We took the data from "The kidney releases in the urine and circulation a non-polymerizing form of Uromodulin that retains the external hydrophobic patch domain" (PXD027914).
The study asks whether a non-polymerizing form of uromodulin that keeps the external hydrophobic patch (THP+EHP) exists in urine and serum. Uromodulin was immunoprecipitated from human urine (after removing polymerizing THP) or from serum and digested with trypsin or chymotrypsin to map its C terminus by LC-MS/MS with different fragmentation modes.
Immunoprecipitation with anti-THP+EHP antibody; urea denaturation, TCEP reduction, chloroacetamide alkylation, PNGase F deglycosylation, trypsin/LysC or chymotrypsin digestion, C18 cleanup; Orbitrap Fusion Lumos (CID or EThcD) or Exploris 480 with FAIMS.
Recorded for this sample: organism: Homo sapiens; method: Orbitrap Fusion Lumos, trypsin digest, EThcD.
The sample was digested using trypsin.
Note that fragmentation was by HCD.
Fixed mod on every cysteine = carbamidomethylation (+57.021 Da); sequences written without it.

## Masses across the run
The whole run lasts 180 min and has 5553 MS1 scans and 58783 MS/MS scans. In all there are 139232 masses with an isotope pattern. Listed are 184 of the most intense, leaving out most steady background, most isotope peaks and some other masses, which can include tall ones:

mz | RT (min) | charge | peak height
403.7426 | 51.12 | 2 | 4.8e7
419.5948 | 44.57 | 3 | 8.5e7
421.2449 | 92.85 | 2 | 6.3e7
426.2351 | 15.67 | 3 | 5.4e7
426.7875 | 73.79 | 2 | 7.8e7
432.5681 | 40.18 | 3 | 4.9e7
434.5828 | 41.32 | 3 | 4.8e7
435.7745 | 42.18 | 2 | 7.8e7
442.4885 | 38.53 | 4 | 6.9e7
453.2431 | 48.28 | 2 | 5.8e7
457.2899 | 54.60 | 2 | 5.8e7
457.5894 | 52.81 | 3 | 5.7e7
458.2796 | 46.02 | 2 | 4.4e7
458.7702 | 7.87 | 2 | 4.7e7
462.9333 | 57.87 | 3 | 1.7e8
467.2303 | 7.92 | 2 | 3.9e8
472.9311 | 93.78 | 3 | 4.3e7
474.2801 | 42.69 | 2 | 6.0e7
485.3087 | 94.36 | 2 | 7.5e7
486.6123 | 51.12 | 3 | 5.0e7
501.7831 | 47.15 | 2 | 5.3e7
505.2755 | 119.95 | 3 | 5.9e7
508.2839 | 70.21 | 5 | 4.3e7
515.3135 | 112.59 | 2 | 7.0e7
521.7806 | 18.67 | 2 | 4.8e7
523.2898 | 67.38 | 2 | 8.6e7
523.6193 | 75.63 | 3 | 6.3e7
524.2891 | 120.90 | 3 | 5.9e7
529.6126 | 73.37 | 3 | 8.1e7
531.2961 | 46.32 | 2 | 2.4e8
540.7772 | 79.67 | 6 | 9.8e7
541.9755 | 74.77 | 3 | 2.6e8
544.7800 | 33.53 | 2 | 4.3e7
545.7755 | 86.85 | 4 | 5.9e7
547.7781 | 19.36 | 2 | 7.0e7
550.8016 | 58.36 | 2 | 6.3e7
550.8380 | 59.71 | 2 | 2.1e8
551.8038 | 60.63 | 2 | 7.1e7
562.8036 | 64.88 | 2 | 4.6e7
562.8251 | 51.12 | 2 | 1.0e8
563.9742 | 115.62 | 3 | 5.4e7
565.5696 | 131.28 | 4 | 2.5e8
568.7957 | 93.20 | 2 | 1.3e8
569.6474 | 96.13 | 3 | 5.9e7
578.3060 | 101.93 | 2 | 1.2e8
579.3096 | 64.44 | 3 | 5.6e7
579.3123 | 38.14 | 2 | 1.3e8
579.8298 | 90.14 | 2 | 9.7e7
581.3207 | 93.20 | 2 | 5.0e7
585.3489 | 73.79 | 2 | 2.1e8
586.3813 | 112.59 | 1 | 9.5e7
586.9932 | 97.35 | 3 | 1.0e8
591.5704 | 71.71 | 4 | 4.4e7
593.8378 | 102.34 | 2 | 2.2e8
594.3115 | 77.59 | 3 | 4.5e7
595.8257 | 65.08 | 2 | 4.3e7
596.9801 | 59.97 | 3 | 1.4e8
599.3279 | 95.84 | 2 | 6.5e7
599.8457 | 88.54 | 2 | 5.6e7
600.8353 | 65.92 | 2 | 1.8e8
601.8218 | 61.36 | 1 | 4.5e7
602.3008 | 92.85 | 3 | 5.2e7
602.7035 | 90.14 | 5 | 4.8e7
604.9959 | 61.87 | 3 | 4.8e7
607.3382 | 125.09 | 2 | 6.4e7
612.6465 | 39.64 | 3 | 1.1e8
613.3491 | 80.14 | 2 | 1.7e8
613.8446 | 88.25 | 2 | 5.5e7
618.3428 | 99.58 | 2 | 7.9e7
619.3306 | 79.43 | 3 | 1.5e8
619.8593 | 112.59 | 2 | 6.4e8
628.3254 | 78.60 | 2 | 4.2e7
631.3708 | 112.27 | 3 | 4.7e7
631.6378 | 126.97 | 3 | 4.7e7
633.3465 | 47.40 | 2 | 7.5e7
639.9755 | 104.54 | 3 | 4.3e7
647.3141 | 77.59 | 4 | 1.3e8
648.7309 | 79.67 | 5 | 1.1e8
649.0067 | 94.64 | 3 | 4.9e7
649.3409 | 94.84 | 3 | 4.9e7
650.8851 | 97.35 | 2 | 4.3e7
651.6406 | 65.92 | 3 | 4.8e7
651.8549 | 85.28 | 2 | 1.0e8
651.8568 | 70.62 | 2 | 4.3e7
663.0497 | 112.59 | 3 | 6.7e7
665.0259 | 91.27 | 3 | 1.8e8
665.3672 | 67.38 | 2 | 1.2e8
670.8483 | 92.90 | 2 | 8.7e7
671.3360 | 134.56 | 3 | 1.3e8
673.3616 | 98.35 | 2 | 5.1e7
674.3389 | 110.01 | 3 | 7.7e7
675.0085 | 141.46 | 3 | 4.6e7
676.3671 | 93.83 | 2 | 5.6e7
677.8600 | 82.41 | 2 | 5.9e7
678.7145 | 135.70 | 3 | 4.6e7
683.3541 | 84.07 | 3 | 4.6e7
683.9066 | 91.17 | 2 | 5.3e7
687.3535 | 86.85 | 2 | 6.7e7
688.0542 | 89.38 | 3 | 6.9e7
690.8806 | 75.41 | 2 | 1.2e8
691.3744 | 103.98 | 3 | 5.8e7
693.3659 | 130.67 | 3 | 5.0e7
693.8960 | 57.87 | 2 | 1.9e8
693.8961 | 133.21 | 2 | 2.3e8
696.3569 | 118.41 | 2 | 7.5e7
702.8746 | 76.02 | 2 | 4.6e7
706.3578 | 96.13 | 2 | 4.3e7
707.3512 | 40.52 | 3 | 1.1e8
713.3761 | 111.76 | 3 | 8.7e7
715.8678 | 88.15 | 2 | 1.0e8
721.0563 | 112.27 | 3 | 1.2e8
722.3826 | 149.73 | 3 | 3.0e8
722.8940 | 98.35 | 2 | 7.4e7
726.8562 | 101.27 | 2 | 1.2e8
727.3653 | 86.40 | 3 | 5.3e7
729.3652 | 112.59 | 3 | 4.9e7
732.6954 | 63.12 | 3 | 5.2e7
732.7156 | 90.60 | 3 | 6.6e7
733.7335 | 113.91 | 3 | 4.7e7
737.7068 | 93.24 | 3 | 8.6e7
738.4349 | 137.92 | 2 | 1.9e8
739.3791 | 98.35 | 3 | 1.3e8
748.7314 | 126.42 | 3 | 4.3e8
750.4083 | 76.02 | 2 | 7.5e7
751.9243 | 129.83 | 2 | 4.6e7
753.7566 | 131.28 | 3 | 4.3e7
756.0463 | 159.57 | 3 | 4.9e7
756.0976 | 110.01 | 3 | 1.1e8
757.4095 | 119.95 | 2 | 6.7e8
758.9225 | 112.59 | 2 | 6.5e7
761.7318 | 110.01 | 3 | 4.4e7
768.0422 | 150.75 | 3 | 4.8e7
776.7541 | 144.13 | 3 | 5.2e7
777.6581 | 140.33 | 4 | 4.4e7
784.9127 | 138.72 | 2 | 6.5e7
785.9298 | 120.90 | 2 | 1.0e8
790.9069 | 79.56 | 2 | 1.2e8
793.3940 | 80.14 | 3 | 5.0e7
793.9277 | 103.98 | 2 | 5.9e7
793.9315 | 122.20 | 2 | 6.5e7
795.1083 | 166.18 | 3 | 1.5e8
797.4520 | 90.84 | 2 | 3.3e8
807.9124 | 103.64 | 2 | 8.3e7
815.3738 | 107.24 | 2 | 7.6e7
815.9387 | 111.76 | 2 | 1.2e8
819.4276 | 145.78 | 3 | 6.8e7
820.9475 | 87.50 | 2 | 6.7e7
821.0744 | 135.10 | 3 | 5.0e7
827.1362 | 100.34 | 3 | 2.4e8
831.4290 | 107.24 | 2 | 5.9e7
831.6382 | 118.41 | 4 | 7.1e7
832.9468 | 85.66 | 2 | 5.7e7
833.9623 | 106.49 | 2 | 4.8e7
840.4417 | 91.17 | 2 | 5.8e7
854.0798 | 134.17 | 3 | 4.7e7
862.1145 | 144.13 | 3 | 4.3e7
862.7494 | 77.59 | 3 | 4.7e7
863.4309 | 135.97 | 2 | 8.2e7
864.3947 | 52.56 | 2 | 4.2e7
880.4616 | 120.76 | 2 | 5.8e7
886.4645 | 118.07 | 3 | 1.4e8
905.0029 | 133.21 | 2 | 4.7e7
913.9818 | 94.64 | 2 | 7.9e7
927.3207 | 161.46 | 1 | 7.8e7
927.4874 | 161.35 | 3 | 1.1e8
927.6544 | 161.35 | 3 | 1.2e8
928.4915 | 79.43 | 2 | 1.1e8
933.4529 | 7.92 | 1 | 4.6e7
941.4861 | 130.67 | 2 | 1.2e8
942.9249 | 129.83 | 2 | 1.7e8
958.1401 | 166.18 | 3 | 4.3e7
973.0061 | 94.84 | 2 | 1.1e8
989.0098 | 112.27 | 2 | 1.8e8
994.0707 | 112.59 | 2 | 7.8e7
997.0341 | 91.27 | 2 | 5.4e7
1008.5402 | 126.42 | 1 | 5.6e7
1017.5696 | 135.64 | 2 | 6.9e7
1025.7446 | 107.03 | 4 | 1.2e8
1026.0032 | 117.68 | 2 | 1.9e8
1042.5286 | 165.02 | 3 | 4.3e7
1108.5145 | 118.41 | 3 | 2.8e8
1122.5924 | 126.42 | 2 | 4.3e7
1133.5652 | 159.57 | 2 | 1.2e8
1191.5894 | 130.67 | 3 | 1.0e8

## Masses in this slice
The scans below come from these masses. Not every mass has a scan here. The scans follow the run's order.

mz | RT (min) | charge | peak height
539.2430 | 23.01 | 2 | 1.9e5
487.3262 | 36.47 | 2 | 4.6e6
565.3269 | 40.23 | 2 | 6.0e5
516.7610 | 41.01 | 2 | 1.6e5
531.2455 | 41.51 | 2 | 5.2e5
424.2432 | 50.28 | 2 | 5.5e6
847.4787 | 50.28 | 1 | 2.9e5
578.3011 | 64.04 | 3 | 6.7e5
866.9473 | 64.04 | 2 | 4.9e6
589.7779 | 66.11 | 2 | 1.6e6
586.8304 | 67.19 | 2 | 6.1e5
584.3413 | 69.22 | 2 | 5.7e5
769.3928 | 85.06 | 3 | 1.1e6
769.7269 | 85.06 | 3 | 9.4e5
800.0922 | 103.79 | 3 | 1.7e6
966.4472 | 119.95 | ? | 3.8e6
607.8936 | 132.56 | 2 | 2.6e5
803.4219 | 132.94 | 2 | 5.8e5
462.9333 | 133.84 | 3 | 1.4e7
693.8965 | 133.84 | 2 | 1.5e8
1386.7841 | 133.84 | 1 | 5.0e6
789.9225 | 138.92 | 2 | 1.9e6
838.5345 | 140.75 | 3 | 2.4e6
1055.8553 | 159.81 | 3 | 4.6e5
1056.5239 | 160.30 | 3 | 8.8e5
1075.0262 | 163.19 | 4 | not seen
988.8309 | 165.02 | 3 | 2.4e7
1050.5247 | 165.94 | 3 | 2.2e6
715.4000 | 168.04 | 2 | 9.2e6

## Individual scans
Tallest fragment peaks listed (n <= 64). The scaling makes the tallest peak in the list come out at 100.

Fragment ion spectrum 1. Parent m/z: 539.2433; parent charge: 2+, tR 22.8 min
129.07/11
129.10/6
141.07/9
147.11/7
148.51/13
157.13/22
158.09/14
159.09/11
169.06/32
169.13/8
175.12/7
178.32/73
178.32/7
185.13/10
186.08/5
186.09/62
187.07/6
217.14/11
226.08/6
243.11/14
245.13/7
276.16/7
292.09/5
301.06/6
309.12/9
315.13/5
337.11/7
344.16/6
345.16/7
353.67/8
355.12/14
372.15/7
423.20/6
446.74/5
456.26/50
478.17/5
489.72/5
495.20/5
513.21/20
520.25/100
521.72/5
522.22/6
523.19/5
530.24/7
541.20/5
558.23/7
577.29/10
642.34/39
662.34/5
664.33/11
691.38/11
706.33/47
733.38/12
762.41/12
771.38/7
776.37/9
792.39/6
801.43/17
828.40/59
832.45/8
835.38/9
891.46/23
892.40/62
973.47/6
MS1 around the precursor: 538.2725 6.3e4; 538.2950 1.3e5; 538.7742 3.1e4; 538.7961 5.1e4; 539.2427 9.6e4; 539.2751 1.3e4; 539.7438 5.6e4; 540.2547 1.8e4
Potential peptides:
#1 GQGEWPTM(+15.99)R (99%)
Fragment ions: a2 at 158.09, immonium W at 159.09, b2-NH3 at 169.06, y1 at 175.12, b2 at 186.09, int. GE at 187.07, b3-NH3 at 226.08, b3 at 243.11, int. QGE at 315.13, a4 at 344.16, y5-NH3++ at 345.16, y5++ at 353.67, b4-NH3 at 355.12, b4 at 372.15, y3 at 423.20, y4-CH4SO at 456.26, y4 at 520.25, parent-H2O++ at 530.24, b5-NH3 at 541.20, b5 at 558.23, y5-CH4SO at 642.34, y5 at 706.33, y6-CH4SO at 771.38, y7-CH4SO at 828.40, y6 at 835.38, y7 at 892.40

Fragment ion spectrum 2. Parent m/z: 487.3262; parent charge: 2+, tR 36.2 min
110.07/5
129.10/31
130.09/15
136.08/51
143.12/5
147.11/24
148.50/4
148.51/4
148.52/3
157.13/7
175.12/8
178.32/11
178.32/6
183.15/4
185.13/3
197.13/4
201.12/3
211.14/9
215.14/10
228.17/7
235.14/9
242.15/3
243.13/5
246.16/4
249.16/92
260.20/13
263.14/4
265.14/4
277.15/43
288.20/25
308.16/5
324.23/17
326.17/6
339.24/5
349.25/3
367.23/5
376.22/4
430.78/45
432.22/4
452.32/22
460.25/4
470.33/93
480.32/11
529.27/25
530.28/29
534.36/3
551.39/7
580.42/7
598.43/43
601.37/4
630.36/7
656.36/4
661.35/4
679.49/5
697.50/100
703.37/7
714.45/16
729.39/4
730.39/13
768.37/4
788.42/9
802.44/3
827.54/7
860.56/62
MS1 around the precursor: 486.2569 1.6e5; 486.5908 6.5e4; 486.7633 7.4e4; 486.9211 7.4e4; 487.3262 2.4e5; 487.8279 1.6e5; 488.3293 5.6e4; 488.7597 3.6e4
Potential peptides:
#1 IYVKPLLK (99%)
Fragment ions: y1-H2O at 129.10, y1-NH3 at 130.09, immonium Y at 136.08, y1 at 147.11, int. PL-CO at 183.15, int. PL at 211.14, int. VK at 228.17, int. YV-CO at 235.14, a2 at 249.16, y2 at 260.20, int. YV at 263.14, b2 at 277.15, int. PLL at 324.23, int. KPL at 339.24, y6++ at 349.25, b3 at 376.22, y7++ at 430.78, y4-H2O at 452.32, y4 at 470.33, y5 at 598.43, b5 at 601.37, y6 at 697.50, b6 at 714.45, b7 at 827.54, y7 at 860.56

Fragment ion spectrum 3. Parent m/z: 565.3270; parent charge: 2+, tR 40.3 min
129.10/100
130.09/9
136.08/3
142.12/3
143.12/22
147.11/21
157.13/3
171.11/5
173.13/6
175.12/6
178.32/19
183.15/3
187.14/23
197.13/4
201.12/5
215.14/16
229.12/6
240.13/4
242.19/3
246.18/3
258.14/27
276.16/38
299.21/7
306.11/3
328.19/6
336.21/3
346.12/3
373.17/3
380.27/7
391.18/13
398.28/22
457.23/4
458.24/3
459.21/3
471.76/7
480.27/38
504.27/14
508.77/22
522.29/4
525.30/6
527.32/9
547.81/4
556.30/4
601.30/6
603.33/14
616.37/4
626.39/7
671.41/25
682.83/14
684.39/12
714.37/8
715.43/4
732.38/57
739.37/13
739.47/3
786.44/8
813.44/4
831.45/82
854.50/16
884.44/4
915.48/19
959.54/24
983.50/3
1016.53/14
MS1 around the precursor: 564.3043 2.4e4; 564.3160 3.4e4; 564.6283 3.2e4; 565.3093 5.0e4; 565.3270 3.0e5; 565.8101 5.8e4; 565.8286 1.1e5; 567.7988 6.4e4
Potential peptides:
#1 GLKVEVLDEK (99%)
Fragment ions: y1-H2O at 129.10, y1-NH3 at 130.09, a2 at 143.12, y1 at 147.11, b2 at 171.11, int. VE-CO at 201.12, int. VE at 229.12, int. LK at 242.19, y2-H2O at 258.14, y2 at 276.16, b3 at 299.21, int. VEV at 328.19, y3-H2O at 373.17, b4-H2O at 380.27, y3 at 391.18, b4 at 398.28, int. EVLD at 457.23, y8-NH3++ at 471.76, y8++ at 480.27, y4 at 504.27, b5 at 527.32, y5 at 603.33, b6 at 626.39, y6-H2O at 714.37, y6 at 732.38, b7 at 739.47, y7-H2O at 813.44, y7 at 831.45, b8 at 854.50, y8 at 959.54

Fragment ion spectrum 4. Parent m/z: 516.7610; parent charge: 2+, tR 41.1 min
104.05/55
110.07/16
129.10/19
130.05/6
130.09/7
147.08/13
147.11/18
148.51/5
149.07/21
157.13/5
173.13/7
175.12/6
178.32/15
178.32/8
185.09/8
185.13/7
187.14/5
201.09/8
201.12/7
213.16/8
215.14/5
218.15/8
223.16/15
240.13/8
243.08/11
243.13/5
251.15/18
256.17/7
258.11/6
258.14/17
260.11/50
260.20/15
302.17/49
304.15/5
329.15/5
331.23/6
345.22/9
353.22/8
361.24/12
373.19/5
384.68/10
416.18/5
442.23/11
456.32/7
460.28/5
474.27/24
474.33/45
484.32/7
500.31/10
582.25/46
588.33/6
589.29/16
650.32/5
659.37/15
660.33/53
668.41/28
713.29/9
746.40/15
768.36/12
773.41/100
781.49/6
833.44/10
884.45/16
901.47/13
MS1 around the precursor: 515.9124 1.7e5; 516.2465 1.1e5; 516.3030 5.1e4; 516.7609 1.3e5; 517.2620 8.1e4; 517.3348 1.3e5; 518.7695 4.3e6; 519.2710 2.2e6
Potential peptides:
#1 MQIADEGIR (50%)
#2 MQLADEGIR (50%)
Mass alone cannot separate the I and L versions.
Fragment ions (best match): immonium M at 104.05, y1 at 175.12, b2-NH3 at 243.08, b2 at 260.11, y3 at 345.22, b3 at 373.19, y8-H2O++ at 442.23, y4 at 474.27, y5 at 589.29, y6 at 660.33, y7 at 773.41, y8-NH3 at 884.45, y8 at 901.47
Likely co-fragmented peptide: HIDTDMSSAQEIAK, 3+, precursor 515.91. Ions: y1 at 147.11, y2 at 218.15, b2 at 251.15, y3 at 331.23, y4 at 460.28, b5 at 582.25, y5 at 588.33, y6 at 659.37, b6 at 713.29, y7 at 746.40, y8 at 833.44

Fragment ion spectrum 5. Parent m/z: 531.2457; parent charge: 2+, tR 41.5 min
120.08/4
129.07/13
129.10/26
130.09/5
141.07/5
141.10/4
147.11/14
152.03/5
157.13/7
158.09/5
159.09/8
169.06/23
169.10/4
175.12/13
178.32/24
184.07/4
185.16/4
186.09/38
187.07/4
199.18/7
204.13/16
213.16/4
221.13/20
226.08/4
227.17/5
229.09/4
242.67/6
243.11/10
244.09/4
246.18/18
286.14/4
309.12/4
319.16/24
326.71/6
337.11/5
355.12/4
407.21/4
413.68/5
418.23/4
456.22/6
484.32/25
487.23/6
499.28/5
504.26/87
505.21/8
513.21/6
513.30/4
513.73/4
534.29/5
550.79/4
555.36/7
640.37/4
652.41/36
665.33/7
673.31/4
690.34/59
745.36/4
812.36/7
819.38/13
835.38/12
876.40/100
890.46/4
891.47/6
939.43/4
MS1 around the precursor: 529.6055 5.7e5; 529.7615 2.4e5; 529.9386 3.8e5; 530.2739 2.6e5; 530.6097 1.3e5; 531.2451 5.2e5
Relative to scan 1, this peptide measures about 16.00 Da lighter. Recurring here: that scan's b2, b3 and y1. Shifted by that mass: scan 1's y3 to 407.21, y4 to 504.26, y5 to 690.34, y6 to 819.38, y7 to 876.40.
Potential peptides:
#1 GQGEWPTMR (99%)
Fragment ions: a2 at 158.09, immonium W at 159.09, b2-NH3 at 169.06, y1 at 175.12, b2 at 186.09, int. GE at 187.07, b3-NH3 at 226.08, b3 at 243.11, b4-NH3 at 355.12, y3 at 407.21, y4-NH3 at 487.23, y4 at 504.26, y5-NH3 at 673.31, y5 at 690.34, y6 at 819.38, y7 at 876.40

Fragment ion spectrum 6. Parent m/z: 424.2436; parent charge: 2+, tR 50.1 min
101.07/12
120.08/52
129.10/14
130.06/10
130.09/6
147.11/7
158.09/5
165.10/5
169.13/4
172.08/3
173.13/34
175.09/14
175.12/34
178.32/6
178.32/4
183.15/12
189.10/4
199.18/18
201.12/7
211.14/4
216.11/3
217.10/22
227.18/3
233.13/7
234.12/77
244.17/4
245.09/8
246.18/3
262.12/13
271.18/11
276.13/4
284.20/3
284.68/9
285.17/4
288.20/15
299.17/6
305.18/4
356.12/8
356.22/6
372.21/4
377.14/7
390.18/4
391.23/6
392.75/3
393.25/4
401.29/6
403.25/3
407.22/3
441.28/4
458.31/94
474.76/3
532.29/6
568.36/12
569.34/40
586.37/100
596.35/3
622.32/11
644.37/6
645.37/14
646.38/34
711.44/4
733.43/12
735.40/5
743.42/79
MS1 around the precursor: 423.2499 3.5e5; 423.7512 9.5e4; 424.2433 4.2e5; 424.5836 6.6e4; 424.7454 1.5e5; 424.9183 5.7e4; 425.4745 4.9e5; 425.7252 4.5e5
Potential peptides:
#1 NFQGLLR (99%)
Fragment ions: immonium Q at 101.07, immonium F at 120.08, y1-NH3 at 158.09, y1 at 175.12, int. LL-CO at 199.18, int. LL at 227.18, a2 at 234.12, b2-NH3 at 245.09, b2 at 262.12, y2-NH3 at 271.18, int. FQ at 276.13, int. GLL at 284.20, y5-NH3++ at 285.17, y2 at 288.20, int. QGL at 299.17, b3 at 390.18, y3 at 401.29, y4-NH3 at 441.28, y4 at 458.31, y5-NH3 at 569.34, y5 at 586.37, y6 at 733.43

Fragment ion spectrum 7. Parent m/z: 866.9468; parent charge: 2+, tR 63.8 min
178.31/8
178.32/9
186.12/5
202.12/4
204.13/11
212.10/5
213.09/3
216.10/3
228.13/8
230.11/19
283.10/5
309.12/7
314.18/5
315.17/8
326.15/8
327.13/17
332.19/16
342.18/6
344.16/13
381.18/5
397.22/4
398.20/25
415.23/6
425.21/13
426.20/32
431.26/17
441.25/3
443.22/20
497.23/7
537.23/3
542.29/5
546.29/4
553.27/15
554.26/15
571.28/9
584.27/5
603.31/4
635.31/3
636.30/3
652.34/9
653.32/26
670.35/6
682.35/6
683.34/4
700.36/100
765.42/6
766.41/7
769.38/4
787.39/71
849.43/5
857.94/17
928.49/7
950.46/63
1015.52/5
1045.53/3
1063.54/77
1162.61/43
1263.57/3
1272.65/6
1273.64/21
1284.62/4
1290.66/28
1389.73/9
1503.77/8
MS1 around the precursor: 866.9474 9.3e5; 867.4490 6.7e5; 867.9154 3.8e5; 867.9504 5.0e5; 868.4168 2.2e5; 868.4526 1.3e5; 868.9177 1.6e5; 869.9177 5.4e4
Potential peptides:
#1 QTNVQVLYSPGDVQGK (99%)
Fragment ions: y2-H2O at 186.12, a2 at 202.12, y2 at 204.13, b2-H2O at 212.10, b2-NH3 at 213.09, int. TN at 216.10, int. VQ at 228.13, b2 at 230.11, y3-H2O at 314.18, y3-NH3 at 315.17, b3-H2O at 326.15, b3-NH3 at 327.13, y3 at 332.19, int. NVQ at 342.18, b3 at 344.16, a4 at 415.23, b4-H2O at 425.21, b4-NH3 at 426.20, y4 at 431.26, int. NVQV at 441.25, b4 at 443.22, int. PGDVQ at 497.23, y5 at 546.29, b5-H2O at 553.27, b5-NH3 at 554.26, b5 at 571.28, y6 at 603.31, b6-H2O at 652.34, b6-NH3 at 653.32, b6 at 670.35, y7-H2O at 682.35, y7-NH3 at 683.34, y7 at 700.36, b7-H2O at 765.42, b7-NH3 at 766.41, y8-H2O at 769.38, y8 at 787.39, parent-H2O++ at 857.94, b8-H2O at 928.49, y9 at 950.46, b9-H2O at 1015.52, y10-H2O at 1045.53, y10 at 1063.54, y11 at 1162.61, y12-H2O at 1272.65, y12-NH3 at 1273.64, b12-H2O at 1284.62, y12 at 1290.66, y13 at 1389.73, y14 at 1503.77

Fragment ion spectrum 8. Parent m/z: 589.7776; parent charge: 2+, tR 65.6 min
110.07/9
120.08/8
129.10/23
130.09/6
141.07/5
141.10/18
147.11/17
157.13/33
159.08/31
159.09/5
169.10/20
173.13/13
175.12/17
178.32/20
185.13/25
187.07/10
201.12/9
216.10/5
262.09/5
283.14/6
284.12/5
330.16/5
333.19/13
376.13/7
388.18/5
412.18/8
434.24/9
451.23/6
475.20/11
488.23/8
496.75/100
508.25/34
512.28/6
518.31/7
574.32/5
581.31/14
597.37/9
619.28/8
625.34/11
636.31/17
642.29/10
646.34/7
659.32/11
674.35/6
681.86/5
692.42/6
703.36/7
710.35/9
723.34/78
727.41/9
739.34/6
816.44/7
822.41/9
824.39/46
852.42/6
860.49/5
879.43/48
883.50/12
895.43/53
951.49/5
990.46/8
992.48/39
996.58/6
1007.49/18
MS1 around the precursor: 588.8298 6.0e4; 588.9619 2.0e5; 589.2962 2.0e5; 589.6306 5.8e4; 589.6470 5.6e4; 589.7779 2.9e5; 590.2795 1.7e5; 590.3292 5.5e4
Potential peptides:
#1 DAPANEFTWK (99%)
Fragment ions: immonium F at 120.08, y1-H2O at 129.10, y1-NH3 at 130.09, y1 at 147.11, a2 at 159.08, immonium W at 159.09, b2 at 187.07, int. PAN at 283.14, b3 at 284.12, y2 at 333.19, int. PANE at 412.18, y3 at 434.24, y8-NH3++ at 488.23, y8++ at 496.75, y4 at 581.31, y5 at 710.35, y6 at 824.39, y7 at 895.43, y8 at 992.48

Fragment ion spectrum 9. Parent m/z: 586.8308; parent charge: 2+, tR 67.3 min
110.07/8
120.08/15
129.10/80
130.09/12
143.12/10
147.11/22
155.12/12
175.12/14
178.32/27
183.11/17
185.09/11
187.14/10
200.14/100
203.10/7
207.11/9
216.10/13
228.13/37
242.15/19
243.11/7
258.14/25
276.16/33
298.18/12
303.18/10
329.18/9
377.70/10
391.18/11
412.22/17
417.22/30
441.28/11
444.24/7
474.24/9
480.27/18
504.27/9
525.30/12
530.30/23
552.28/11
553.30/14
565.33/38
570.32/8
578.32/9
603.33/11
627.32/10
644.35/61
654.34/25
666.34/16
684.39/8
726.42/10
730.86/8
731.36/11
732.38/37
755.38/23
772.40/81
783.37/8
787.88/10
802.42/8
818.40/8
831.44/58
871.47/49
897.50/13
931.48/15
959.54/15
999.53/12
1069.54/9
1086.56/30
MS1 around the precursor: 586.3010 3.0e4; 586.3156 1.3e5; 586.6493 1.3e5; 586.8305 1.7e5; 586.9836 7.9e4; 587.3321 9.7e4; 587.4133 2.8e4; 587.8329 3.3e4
Against scan 3, this peptide measures about 43.01 Da heavier. Recurring here: scan 3's y2, y3, y4, y5, y6, y7, y8 and y8++. Moved by the same mass: scan 3's b4 to 441.28, b5 to 570.32, b8 to 897.50.
Potential peptides:
#1 (+43.01)-GLKVEVLDEK (85%)
Fragment ions: y1-H2O at 129.10, y1-NH3 at 130.09, y1 at 147.11, y2-H2O at 258.14, y2 at 276.16, y3 at 391.18, b4 at 441.28, y8++ at 480.27, y4 at 504.27, b5-NH3 at 553.30, b5 at 570.32, parent-NH3++ at 578.32, y5 at 603.33, y6 at 732.38, y7 at 831.44, b8 at 897.50, y8 at 959.54

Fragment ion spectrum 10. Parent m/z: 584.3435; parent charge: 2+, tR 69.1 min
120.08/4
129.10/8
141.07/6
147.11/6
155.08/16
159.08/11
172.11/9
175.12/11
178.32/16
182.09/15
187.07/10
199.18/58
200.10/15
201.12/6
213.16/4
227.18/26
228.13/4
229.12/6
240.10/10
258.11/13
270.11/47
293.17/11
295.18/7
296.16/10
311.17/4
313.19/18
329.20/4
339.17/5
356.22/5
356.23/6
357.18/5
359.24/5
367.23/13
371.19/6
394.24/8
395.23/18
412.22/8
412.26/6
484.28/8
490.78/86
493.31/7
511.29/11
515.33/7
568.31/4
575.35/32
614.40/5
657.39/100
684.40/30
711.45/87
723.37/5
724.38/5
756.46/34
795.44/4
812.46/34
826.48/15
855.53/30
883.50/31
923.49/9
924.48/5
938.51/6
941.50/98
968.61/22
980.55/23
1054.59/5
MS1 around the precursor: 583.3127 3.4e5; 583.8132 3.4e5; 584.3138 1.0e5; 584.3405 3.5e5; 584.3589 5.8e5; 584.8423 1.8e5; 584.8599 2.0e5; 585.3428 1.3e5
Potential peptides:
#1 LIEQVPELAR (50%)
#2 LLEQVPELAR (50%)
Mass alone cannot separate the I and L versions.
Fragment ions (best match): y1 at 175.12, a2 at 199.18, b2 at 227.18, y5++ at 293.17, int. EQV-H2O at 339.17, b3 at 356.22, int. EQV at 357.18, y3 at 359.24, int. IEQ at 371.19, b4 at 484.28, y5-NH3 at 568.31, y6 at 684.40, y7-NH3 at 795.44, y7 at 812.46, y8-H2O at 923.49, y8-NH3 at 924.48, y8 at 941.50, y9 at 1054.59
Likely co-fragmented peptide: QAIVVPGSGLVK, 2+, precursor 584.36. Ions: y1 at 147.11, b2 at 200.10, b3 at 313.19, b4 at 412.26, y7 at 657.39, y8 at 756.46, y9 at 855.53, y10 at 968.61

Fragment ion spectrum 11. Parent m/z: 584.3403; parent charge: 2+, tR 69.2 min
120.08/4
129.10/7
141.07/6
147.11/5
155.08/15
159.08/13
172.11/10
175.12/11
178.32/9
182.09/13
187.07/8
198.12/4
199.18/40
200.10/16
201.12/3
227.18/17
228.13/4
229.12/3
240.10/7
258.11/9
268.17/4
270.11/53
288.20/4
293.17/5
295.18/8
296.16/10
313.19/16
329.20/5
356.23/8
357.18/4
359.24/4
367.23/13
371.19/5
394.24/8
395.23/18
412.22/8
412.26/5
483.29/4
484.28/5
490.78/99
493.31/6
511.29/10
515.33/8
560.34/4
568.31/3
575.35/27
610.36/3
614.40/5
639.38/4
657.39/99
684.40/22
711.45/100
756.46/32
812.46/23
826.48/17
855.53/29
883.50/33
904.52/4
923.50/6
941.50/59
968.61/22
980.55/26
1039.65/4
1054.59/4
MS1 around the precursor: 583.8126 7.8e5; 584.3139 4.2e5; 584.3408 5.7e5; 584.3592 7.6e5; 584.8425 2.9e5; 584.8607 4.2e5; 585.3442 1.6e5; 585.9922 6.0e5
Potential peptides:
#1 LIEQVPELAR (50%)
#2 LLEQVPELAR (50%)
Mass alone cannot separate the I and L versions.
Fragment ions (best match): y1 at 175.12, a2 at 199.18, b2 at 227.18, y5++ at 293.17, y3 at 359.24, b4 at 484.28, y5-NH3 at 568.31, y6 at 684.40, y7 at 812.46, y8-H2O at 923.50, y8 at 941.50, y9 at 1054.59
Likely co-fragmented peptide: QAIVVPGSGLVK, 2+, precursor 584.36. Ions: y1 at 147.11, b2 at 200.10, b3 at 313.19, b4 at 412.26, y6 at 560.34, y7 at 657.39, y8 at 756.46, y9 at 855.53, y10 at 968.61, y11 at 1039.65

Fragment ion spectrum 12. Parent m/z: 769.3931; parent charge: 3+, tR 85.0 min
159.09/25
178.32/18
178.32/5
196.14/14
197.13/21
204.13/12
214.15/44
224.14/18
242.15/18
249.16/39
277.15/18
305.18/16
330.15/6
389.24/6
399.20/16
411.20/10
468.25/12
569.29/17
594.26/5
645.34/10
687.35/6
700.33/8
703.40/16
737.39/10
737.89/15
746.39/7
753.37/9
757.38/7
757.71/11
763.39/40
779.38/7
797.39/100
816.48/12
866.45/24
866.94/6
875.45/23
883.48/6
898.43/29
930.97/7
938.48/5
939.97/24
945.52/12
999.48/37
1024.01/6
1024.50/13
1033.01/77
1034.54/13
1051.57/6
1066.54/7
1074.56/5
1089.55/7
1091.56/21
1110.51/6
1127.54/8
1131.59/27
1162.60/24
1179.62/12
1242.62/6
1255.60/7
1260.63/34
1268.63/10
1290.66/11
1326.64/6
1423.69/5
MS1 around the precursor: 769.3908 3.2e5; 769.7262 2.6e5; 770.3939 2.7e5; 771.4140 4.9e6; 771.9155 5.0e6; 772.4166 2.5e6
Potential peptides:
#1 QLWEGRLPAGAQTTPMTYTGK (99%)
Fragment ions: immonium W at 159.09, y2 at 204.13, a2 at 214.15, b2-H2O at 224.14, b2 at 242.15, y3 at 305.18, int. TPM at 330.15, y7++ at 399.20, b3-NH3 at 411.20, y4 at 468.25, y5 at 569.29, int. PMTYT at 594.26, b12-H2O++ at 645.34, y6 at 700.33, b14-H2O++ at 746.39, b6-NH3 at 753.37, parent-H2O+++ at 763.39, y7-H2O at 779.38, y7 at 797.39, b7-NH3 at 866.45, y17-NH3++ at 866.94, y17++ at 875.45, b7 at 883.48, y8 at 898.43, y18-H2O++ at 930.97, y18++ at 939.97, y9 at 999.48, y19-H2O++ at 1024.01, y19-NH3++ at 1024.50, y19++ at 1033.01, b9-NH3 at 1034.54, b9 at 1051.57, y20++ at 1089.55, b10-NH3 at 1091.56, y10-NH3 at 1110.51, y10 at 1127.54, b11-NH3 at 1162.60, b11 at 1179.62, y12 at 1255.60, b12-NH3 at 1290.66, y13 at 1326.64, y14 at 1423.69

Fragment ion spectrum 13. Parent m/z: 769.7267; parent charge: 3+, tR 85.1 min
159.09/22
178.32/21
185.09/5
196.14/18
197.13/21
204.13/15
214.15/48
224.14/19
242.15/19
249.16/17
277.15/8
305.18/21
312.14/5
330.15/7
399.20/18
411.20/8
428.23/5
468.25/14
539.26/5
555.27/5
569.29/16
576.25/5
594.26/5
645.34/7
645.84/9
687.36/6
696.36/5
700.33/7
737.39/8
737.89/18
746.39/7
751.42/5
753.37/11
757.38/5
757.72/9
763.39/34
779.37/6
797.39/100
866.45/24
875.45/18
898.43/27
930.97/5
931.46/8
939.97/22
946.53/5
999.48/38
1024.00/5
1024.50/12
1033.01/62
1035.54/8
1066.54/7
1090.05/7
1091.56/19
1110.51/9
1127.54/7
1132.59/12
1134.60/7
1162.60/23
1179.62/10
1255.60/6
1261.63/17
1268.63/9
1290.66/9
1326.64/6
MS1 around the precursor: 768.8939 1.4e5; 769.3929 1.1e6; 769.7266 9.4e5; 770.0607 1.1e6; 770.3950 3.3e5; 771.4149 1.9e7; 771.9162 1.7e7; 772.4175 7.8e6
Potential peptides:
#1 QLWEGRLPAGAQTTPMTYTGK picked at isotope +1 (99%)
Fragment ions: immonium W at 159.09, y2 at 204.13, a2 at 214.15, b2-H2O at 224.14, b2 at 242.15, y3 at 305.18, int. TPM-H2O at 312.14, int. TPM at 330.15, y7++ at 399.20, b3-NH3 at 411.20, b3 at 428.23, y4 at 468.25, b4-H2O at 539.26, y10-H2O++ at 555.27, y5 at 569.29, int. PMTYT at 594.26, b12-H2O++ at 645.34, b12-H2O++ isotope at 645.84, b13-NH3++ at 696.36, y6 at 700.33, b14-H2O++ at 746.39, b6-NH3 at 753.37, parent-H2O+++ at 763.39, y7-H2O at 779.37, y7 at 797.39, b7-NH3 at 866.45, y17++ at 875.45, y8 at 898.43, y18-H2O++ at 930.97, y18-NH3++ at 931.46, y18++ at 939.97, y9 at 999.48, y19-H2O++ at 1024.00, y19-NH3++ at 1024.50, y19++ at 1033.01, b10-NH3 at 1091.56, y10-NH3 at 1110.51, y10 at 1127.54, b11-NH3 at 1162.60, b11 at 1179.62, y12 at 1255.60, b12-NH3 at 1290.66, y13 at 1326.64

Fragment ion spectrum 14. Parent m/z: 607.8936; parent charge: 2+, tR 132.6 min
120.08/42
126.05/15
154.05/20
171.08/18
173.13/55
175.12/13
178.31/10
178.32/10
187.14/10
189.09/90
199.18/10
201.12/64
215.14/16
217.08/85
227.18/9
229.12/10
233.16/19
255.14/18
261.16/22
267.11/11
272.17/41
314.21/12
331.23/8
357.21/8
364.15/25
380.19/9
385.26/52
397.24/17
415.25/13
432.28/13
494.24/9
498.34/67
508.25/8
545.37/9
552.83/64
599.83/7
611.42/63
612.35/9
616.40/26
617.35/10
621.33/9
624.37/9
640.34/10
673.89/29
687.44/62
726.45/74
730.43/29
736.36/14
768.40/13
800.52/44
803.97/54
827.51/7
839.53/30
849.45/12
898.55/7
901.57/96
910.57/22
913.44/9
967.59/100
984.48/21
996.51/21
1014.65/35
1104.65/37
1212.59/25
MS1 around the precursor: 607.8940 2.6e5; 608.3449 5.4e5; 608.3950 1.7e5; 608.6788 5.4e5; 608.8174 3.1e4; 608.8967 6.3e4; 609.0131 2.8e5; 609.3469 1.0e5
Potential peptides:
#1 SLITLAALTALK (90%)
Fragment ions: a2 at 173.13, b2 at 201.12, b3 at 314.21, y3 at 331.23, int. TLAA at 357.21, b4-H2O at 397.24, b4 at 415.25, y4 at 432.28, y5 at 545.37, y6 at 616.40, y7 at 687.44, y8 at 800.52, y9 at 901.57, y10 at 1014.65
Likely co-fragmented peptide: SEFLLEHGAIDLIIPR, 3+, precursor 608.34. Ions: y1 at 175.12, b2 at 217.08, y2 at 272.17, b3 at 364.15, y3 at 385.26, y4 at 498.34, y5 at 611.42, y6 at 726.45, y7 at 839.53, y8 at 910.57, b8 at 913.44, y9 at 967.59, b9 at 984.48, y10 at 1104.65, b11 at 1212.59

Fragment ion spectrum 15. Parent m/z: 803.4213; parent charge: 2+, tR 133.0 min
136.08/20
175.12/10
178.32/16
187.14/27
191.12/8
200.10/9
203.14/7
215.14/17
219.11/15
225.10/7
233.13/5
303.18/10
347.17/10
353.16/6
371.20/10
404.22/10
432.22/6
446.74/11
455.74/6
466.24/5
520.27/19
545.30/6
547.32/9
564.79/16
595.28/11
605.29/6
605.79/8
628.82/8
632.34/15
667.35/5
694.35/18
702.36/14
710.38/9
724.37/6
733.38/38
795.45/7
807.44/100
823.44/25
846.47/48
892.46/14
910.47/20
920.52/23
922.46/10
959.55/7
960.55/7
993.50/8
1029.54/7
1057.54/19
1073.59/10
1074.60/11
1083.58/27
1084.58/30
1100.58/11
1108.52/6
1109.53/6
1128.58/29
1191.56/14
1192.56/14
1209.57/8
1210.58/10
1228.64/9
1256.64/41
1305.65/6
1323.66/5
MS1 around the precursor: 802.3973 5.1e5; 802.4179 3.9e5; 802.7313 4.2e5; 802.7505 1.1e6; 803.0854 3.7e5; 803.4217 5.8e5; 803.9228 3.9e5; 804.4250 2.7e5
Potential peptides:
#1 DVRPAGAGVSFAQFAL (98%)
Fragment ions: int. AGA at 200.10, y2 at 203.14, int. FAQ at 347.17, b3 at 371.20, b10-H2O++ at 446.74, b10++ at 455.74, b11-H2O++ at 520.27, b12++ at 564.79, b13++ at 628.82, b7 at 667.35, b14++ at 702.36, b8 at 724.37, a9 at 795.45, b9 at 823.44, b10-H2O at 892.46, b10 at 910.47, y9-NH3 at 922.46, y10-NH3 at 993.50, a11 at 1029.54, b11 at 1057.54, a12 at 1100.58, b12 at 1128.58, a13 at 1228.64, b13 at 1256.64
Likely co-fragmented peptide: SHQLEVLDADTLYLPYATSLR, 3+, precursor 802.42. Ions: y1 at 175.12, b2 at 225.10, b3 at 353.16, b4 at 466.24, y5 at 547.32, b5 at 595.28, b6 at 694.35, y6 at 710.38, b7 at 807.44, y8 at 920.52, y9 at 1083.58, b10 at 1108.52, b11 at 1209.57

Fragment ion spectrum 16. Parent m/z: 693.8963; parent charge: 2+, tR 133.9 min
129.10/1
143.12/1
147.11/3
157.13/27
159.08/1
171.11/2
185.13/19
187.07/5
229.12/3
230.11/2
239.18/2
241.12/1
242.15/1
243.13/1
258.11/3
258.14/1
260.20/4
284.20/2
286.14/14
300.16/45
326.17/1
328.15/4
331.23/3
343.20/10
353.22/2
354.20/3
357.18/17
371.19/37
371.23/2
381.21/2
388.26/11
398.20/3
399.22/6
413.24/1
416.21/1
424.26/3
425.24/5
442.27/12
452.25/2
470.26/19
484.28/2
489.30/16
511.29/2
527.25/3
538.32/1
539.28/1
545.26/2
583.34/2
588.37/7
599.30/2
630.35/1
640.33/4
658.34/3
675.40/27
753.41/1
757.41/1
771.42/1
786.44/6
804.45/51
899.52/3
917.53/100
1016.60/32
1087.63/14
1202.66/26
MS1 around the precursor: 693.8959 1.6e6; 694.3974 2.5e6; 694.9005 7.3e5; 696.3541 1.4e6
Potential peptides:
#1 ALDAVIESVTGALK (99%)
Fragment ions: y1-H2O at 129.10, int. AV-CO at 143.12, y1 at 147.11, a2 at 157.13, int. TG at 159.08, int. AV at 171.11, b2 at 185.13, int. DA at 187.07, int. LD at 229.12, int. TGA at 230.11, int. GAL at 242.15, int. IE at 243.13, int. VTG at 258.14, y2 at 260.20, int. AVI at 284.20, int. DAV at 286.14, b3 at 300.16, y3 at 331.23, a4 at 343.20, b4 at 371.19, y4-NH3 at 371.23, y4 at 388.26, int. LDAV at 399.22, int. AVIE at 413.24, a5 at 442.27, b5-H2O at 452.25, b5 at 470.26, y5 at 489.30, b6 at 583.34, y6 at 588.37, y7 at 675.40, y8-H2O at 786.44, y8 at 804.45, y9-H2O at 899.52, y9 at 917.53, y10 at 1016.60, y11 at 1087.63, y12 at 1202.66

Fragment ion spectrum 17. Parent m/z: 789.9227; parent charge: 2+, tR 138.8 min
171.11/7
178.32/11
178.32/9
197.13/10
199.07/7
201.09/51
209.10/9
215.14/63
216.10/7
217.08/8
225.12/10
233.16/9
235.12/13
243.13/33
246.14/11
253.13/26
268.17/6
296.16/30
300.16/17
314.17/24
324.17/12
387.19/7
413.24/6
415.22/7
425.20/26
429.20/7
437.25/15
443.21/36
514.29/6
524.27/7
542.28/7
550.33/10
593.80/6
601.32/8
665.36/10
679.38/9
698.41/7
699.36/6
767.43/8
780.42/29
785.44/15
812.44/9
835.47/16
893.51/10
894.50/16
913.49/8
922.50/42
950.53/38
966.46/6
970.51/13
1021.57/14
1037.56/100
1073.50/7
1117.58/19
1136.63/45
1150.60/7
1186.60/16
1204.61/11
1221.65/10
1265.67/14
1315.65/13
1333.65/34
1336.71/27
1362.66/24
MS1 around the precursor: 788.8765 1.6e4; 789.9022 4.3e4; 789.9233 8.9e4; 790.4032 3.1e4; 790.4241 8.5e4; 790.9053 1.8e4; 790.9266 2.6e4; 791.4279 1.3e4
Potential peptides:
#1 EIAEVSGLTELLAHP (99%)
Fragment ions: int. GL at 171.11, int. AE at 201.09, int. AH at 209.10, a2 at 215.14, b2-H2O at 225.12, y2-H2O at 235.12, b2 at 243.13, y2 at 253.13, b3-H2O at 296.16, int. AEV at 300.16, b3 at 314.17, y3 at 324.17, int. AEVS at 387.19, int. IAEV at 413.24, a4 at 415.22, b4-H2O at 425.20, y4 at 437.25, b4 at 443.21, a5 at 514.29, b5-H2O at 524.27, b5 at 542.28, y5 at 550.33, y6 at 679.38, y7 at 780.42, y8 at 893.51, y9 at 950.53, y10 at 1037.56, y11 at 1136.63, y12 at 1265.67, y13 at 1336.71

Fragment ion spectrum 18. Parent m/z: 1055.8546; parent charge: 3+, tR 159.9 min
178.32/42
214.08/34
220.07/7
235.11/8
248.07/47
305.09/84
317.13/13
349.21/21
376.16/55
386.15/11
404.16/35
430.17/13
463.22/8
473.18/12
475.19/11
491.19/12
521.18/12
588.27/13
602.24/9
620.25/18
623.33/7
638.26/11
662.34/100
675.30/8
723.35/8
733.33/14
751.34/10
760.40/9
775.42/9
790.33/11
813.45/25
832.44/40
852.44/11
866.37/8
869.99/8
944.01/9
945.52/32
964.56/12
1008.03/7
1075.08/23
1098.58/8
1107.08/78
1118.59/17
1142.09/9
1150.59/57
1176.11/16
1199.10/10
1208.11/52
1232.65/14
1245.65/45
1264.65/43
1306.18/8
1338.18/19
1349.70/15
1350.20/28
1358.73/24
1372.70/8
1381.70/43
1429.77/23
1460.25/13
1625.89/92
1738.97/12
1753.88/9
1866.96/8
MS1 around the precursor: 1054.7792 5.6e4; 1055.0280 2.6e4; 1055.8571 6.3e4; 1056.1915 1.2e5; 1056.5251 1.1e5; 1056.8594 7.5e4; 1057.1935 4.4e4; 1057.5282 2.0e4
Potential peptides:
#1 SCGVSFLDSPTEM(+15.99)LPVALHYLGLPTDTTK (99%)
Fragment ions: a2 at 220.07, int. SF at 235.11, b2 at 248.07, b3 at 305.09, int. CGV at 317.13, y3 at 349.21, a4 at 376.16, b4-H2O at 386.15, b4 at 404.16, int. SFLD at 463.22, b5-H2O at 473.18, int. PTEM(+15.99) at 475.19, b5 at 491.19, int. PTEM(+15.99)L at 588.27, b6-H2O at 620.25, y11++ at 623.33, b6 at 638.26, y6 at 662.34, a7 at 723.35, b7-H2O at 733.33, b7 at 751.34, y7 at 775.42, y15++ at 813.45, y8 at 832.44, b8 at 866.37, y16++ at 869.99, y9 at 945.52, y18++ at 1008.03, y20-CH4SO++ at 1075.08, y20-NH3++ at 1098.58, y20++ at 1107.08, y21-CH4SO++ at 1118.59, y21-NH3++ at 1142.09, y21++ at 1150.59, y22-CH4SO++ at 1176.11, y22-H2O++ at 1199.10, y22++ at 1208.11, y23-CH4SO++ at 1232.65, y11 at 1245.65, y23++ at 1264.65, y24-CH4SO++ at 1306.18, y24++ at 1338.18, y25-CH4SO++ at 1349.70, y25-CH4SO++ isotope at 1350.20, y12 at 1358.73, y25-H2O++ at 1372.70, y25++ at 1381.70, y13 at 1429.77, y15 at 1625.89, y16 at 1738.97

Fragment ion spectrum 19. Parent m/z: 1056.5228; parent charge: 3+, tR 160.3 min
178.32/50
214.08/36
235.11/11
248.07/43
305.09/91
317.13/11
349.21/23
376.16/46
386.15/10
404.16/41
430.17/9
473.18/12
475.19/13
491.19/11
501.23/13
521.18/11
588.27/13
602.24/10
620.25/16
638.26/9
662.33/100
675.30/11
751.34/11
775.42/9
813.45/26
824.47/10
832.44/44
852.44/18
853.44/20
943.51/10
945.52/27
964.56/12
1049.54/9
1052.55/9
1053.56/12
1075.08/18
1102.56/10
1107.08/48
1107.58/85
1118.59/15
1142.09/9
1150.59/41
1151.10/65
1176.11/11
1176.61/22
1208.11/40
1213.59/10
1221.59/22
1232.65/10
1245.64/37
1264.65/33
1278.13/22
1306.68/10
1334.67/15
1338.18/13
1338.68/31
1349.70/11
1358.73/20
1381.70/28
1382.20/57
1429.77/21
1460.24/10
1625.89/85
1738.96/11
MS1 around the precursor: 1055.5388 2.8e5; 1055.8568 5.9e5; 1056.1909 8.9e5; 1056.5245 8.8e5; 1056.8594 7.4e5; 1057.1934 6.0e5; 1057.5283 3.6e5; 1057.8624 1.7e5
Potential peptides:
#1 SCGVSFLDSPTEM(+15.99)LPVALHYLGLPTDTTK picked at isotope +2 (99%)
Fragment ions: int. SF at 235.11, b2 at 248.07, b3 at 305.09, int. CGV at 317.13, y3 at 349.21, a4 at 376.16, b4-H2O at 386.15, b4 at 404.16, b5-H2O at 473.18, int. PTEM(+15.99) at 475.19, b5 at 491.19, int. PTEM(+15.99)L at 588.27, b6-H2O at 620.25, b6 at 638.26, y6 at 662.33, b7 at 751.34, y7 at 775.42, y15++ at 813.45, y8 at 832.44, y17++ at 943.51, y9 at 945.52, y19-H2O++ at 1049.54, y20-CH4SO++ at 1075.08, y20++ at 1107.08, y20++ isotope at 1107.58, y21-CH4SO++ at 1118.59, y21-NH3++ at 1142.09, y21++ at 1150.59, y21++ isotope at 1151.10, y22-CH4SO++ at 1176.11, y22-CH4SO++ isotope at 1176.61, y22++ at 1208.11, y23-CH4SO++ at 1232.65, y11 at 1245.64, y23++ at 1264.65, y24++ at 1338.18, y24++ isotope at 1338.68, y25-CH4SO++ at 1349.70, y12 at 1358.73, y25++ at 1381.70, y25++ isotope at 1382.20, y13 at 1429.77, y15 at 1625.89, y16 at 1738.96

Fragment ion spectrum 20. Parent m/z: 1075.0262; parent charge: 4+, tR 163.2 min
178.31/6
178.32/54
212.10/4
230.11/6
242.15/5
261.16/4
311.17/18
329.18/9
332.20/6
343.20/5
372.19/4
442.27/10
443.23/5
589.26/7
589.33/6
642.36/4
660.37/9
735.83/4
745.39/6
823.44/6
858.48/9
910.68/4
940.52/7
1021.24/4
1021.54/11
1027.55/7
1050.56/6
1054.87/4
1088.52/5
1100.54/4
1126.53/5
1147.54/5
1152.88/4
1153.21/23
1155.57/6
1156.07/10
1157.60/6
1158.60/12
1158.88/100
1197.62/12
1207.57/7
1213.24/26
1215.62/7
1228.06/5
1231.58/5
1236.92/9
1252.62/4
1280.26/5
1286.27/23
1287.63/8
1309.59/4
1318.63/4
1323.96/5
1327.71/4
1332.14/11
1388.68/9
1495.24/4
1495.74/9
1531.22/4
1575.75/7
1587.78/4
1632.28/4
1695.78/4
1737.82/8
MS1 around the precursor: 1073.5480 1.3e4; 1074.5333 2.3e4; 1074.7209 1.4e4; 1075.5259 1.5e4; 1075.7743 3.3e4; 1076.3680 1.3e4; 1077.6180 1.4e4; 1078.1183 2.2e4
Potential peptides:
#1 VTQLFAYPNNCNVICFRPWSLEQTAEHYLNQSLQR (99%)
Fragment ions: int. PN at 212.10, int. TQ at 230.11, int. QL at 242.15, int. LF at 261.16, b3-H2O at 311.17, b3 at 329.18, int. LFA at 332.20, int. TQL at 343.20, b4 at 442.27, b5 at 589.33, b6-H2O at 642.36, b6 at 660.37, y6 at 745.39, b7 at 823.44, y7 at 858.48, y8 at 1021.54, y26+++ at 1088.52, y18++ at 1100.54, y27+++ at 1126.53, y9 at 1158.60, y28+++ at 1158.88, y29+++ at 1213.24, y30+++ at 1236.92, y21++ at 1332.14, y22++ at 1388.68, y24++ at 1495.24, y24++ isotope at 1495.74, y13 at 1587.78, y26++ at 1632.28, y28++ at 1737.82

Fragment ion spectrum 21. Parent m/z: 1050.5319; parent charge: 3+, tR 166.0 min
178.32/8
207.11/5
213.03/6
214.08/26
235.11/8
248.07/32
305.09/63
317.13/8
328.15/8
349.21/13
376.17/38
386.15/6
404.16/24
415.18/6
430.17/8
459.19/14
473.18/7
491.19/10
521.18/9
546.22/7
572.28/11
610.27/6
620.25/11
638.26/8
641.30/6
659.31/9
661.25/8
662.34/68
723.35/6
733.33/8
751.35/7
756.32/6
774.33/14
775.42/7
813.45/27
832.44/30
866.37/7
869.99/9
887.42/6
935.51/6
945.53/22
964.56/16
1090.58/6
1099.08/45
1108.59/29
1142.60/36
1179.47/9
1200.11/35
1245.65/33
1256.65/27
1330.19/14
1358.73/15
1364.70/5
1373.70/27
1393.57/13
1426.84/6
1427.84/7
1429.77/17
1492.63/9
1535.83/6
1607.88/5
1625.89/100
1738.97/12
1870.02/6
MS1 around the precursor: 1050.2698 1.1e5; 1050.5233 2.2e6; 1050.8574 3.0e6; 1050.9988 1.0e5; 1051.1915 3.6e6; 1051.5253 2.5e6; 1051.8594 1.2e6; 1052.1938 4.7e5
Relative to scan 18, this peptide measures about 15.97 Da lighter. The peaks in common include that scan's y9, y11, y12, y13, y15, y15++, y16 and y16++. Moved by the same mass, divided by the ion's charge: that scan's y20++ to 1099.08, y21++ to 1142.60, y22++ to 1200.11, y23++ to 1256.65, y24++ to 1330.19.
Potential peptides:
#1 SCGVSFLDSPTEMLPVALHYLGLPTDTTK (90%)
Fragment ions: int. SF-CO at 207.11, int. SF at 235.11, b2 at 248.07, b3 at 305.09, int. CGV at 317.13, int. PTE at 328.15, y3 at 349.21, a4 at 376.17, b4-H2O at 386.15, b4 at 404.16, int. SPTE at 415.18, int. PTEM at 459.19, b5-H2O at 473.18, b5 at 491.19, int. PTEML at 572.28, a6 at 610.27, b6-H2O at 620.25, b6 at 638.26, y6 at 662.34, a7 at 723.35, b7-H2O at 733.33, b7 at 751.35, y7 at 775.42, y15++ at 813.45, y8 at 832.44, b8 at 866.37, y16++ at 869.99, y17++ at 935.51, y9 at 945.53, y10-H2O at 1090.58, y20++ at 1099.08, y10 at 1108.59, y21++ at 1142.60, y22++ at 1200.11, y11 at 1245.65, y23++ at 1256.65, y24++ at 1330.19, y12 at 1358.73, y25-H2O++ at 1364.70, y25++ at 1373.70, b13-H2O at 1393.57, y13 at 1429.77, y15-H2O at 1607.88, y15 at 1625.89, y16 at 1738.97, y17 at 1870.02

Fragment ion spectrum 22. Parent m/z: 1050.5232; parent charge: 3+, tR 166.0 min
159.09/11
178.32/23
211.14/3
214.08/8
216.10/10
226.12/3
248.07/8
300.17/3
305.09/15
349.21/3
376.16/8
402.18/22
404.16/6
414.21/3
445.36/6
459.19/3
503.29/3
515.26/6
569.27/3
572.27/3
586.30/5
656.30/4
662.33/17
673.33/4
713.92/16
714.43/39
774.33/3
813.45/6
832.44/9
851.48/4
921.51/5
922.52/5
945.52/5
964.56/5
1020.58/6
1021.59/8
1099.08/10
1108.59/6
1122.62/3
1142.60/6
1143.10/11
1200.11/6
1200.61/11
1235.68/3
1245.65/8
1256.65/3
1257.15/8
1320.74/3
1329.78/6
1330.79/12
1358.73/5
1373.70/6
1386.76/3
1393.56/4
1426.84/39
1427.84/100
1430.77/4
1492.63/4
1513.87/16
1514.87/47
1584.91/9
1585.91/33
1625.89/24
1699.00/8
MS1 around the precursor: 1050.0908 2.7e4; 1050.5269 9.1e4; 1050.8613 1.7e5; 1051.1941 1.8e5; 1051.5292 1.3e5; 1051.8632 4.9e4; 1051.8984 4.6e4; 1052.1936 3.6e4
Same precursor as scan 21 and at about the same time. The peaks in common include that scan's y12, y15, y15++, y20++, y21++, y22++, y23++ and y25++.
Potential peptides:
#1 SCGVSFLDSPTEMLPVALHYLGLPTDTTK (99%)
Fragment ions: b2 at 248.07, b3 at 305.09, y3 at 349.21, a4 at 376.16, b4 at 404.16, int. LHY at 414.21, int. PTEM at 459.19, int. PTEML at 572.27, y6 at 662.33, y15++ at 813.45, y8 at 832.44, y9 at 945.52, y20++ at 1099.08, y10 at 1108.59, y21++ at 1142.60, y21++ isotope at 1143.10, y22++ at 1200.11, y22++ isotope at 1200.61, y11 at 1245.65, y23++ at 1256.65, y23++ isotope at 1257.15, y12 at 1358.73, y25++ at 1373.70, b13-H2O at 1393.56, y15 at 1625.89
Likely co-fragmented peptide: TNWLASPPLVVAYALAGTVR, 2+, precursor 1050.09. Ions: b2 at 216.10, b3 at 402.18, y5 at 503.29, b4 at 515.26, b5 at 586.30, b6 at 673.33, y9 at 921.51, y10 at 1020.58, y13 at 1329.78, y14 at 1426.84, y15 at 1513.87, y16 at 1584.91

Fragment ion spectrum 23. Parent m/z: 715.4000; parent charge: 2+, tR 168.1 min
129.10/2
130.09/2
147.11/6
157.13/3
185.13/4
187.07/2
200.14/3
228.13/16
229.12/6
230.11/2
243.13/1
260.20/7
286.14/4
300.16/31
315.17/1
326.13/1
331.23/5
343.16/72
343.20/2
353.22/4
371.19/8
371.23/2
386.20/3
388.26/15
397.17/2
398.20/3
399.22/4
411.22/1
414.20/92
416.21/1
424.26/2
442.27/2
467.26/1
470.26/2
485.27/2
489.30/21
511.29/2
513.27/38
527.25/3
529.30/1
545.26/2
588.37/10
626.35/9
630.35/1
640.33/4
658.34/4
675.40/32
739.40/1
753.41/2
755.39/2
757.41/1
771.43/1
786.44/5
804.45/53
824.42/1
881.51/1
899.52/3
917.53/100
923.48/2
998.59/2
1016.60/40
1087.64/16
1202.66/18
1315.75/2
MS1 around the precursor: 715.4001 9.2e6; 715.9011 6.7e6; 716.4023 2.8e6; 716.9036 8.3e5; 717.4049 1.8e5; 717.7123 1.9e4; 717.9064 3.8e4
Relative to scan 16, the neutral mass is about 43.01 Da heavier. The peaks in common include that scan's y5, y6, y7, y8, y9, y10, y11 and y12. Moved by the same mass: scan 16's b2 to 228.13, b3 to 343.16, b4 to 414.20, b5 to 513.27, b6 to 626.35.
Potential peptides:
#1 (+43.01)-ALDAVIESVTGALK (90%)
Fragment ions: y1-H2O at 129.10, y1-NH3 at 130.09, y1 at 147.11, int. AL-CO at 157.13, int. AL at 185.13, int. DA at 187.07, a2 at 200.14, b2 at 228.13, int. LD at 229.12, int. TGA at 230.11, int. IE at 243.13, y2 at 260.20, int. DAV at 286.14, int. LDA at 300.16, a3 at 315.17, y3 at 331.23, b3 at 343.16, int. TGAL at 343.20, y4-NH3 at 371.23, a4 at 386.20, y4 at 388.26, int. LDAV at 399.22, b4 at 414.20, a5 at 485.27, y5 at 489.30, b5 at 513.27, y6 at 588.37, b6 at 626.35, y7 at 675.40, b7 at 755.39, y8-H2O at 786.44, y8 at 804.45, b8-H2O at 824.42, y9-H2O at 899.52, y9 at 917.53, b9-H2O at 923.48, y10-H2O at 998.59, y10 at 1016.60, y11 at 1087.64, y12 at 1202.66, y13 at 1315.75

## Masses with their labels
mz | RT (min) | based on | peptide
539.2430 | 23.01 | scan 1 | GQGEWPTM(+15.99)R
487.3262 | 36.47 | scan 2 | IYVKPLLK
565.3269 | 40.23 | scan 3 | GLKVEVLDEK
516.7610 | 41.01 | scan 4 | MQIADEGIR (I or L uncertain)
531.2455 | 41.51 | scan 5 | GQGEWPTMR
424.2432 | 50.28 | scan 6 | NFQGLLR
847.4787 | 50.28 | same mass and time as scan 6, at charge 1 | NFQGLLR
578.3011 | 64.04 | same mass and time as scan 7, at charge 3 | QTNVQVLYSPGDVQGK
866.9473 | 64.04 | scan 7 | QTNVQVLYSPGDVQGK
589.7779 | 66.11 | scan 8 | DAPANEFTWK
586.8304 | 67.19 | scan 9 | (+43.01)-GLKVEVLDEK
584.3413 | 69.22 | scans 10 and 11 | LIEQVPELAR (I or L uncertain)
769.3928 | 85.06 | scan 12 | QLWEGRLPAGAQTTPMTYTGK
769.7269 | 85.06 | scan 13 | QLWEGRLPAGAQTTPMTYTGK picked at isotope +1
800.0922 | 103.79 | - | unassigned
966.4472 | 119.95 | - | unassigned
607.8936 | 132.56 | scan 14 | SLITLAALTALK
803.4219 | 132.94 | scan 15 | DVRPAGAGVSFAQFAL
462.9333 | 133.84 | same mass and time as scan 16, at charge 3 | ALDAVIESVTGALK
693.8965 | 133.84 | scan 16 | ALDAVIESVTGALK
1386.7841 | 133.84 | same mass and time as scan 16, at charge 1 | ALDAVIESVTGALK
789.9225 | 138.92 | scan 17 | EIAEVSGLTELLAHP
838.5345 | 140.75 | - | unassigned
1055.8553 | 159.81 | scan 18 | SCGVSFLDSPTEM(+15.99)LPVALHYLGLPTDTTK
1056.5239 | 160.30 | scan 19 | SCGVSFLDSPTEM(+15.99)LPVALHYLGLPTDTTK picked at isotope +2
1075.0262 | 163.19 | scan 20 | VTQLFAYPNNCNVICFRPWSLEQTAEHYLNQSLQR
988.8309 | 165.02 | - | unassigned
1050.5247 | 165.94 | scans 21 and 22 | SCGVSFLDSPTEMLPVALHYLGLPTDTTK
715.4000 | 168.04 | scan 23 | (+43.01)-ALDAVIESVTGALK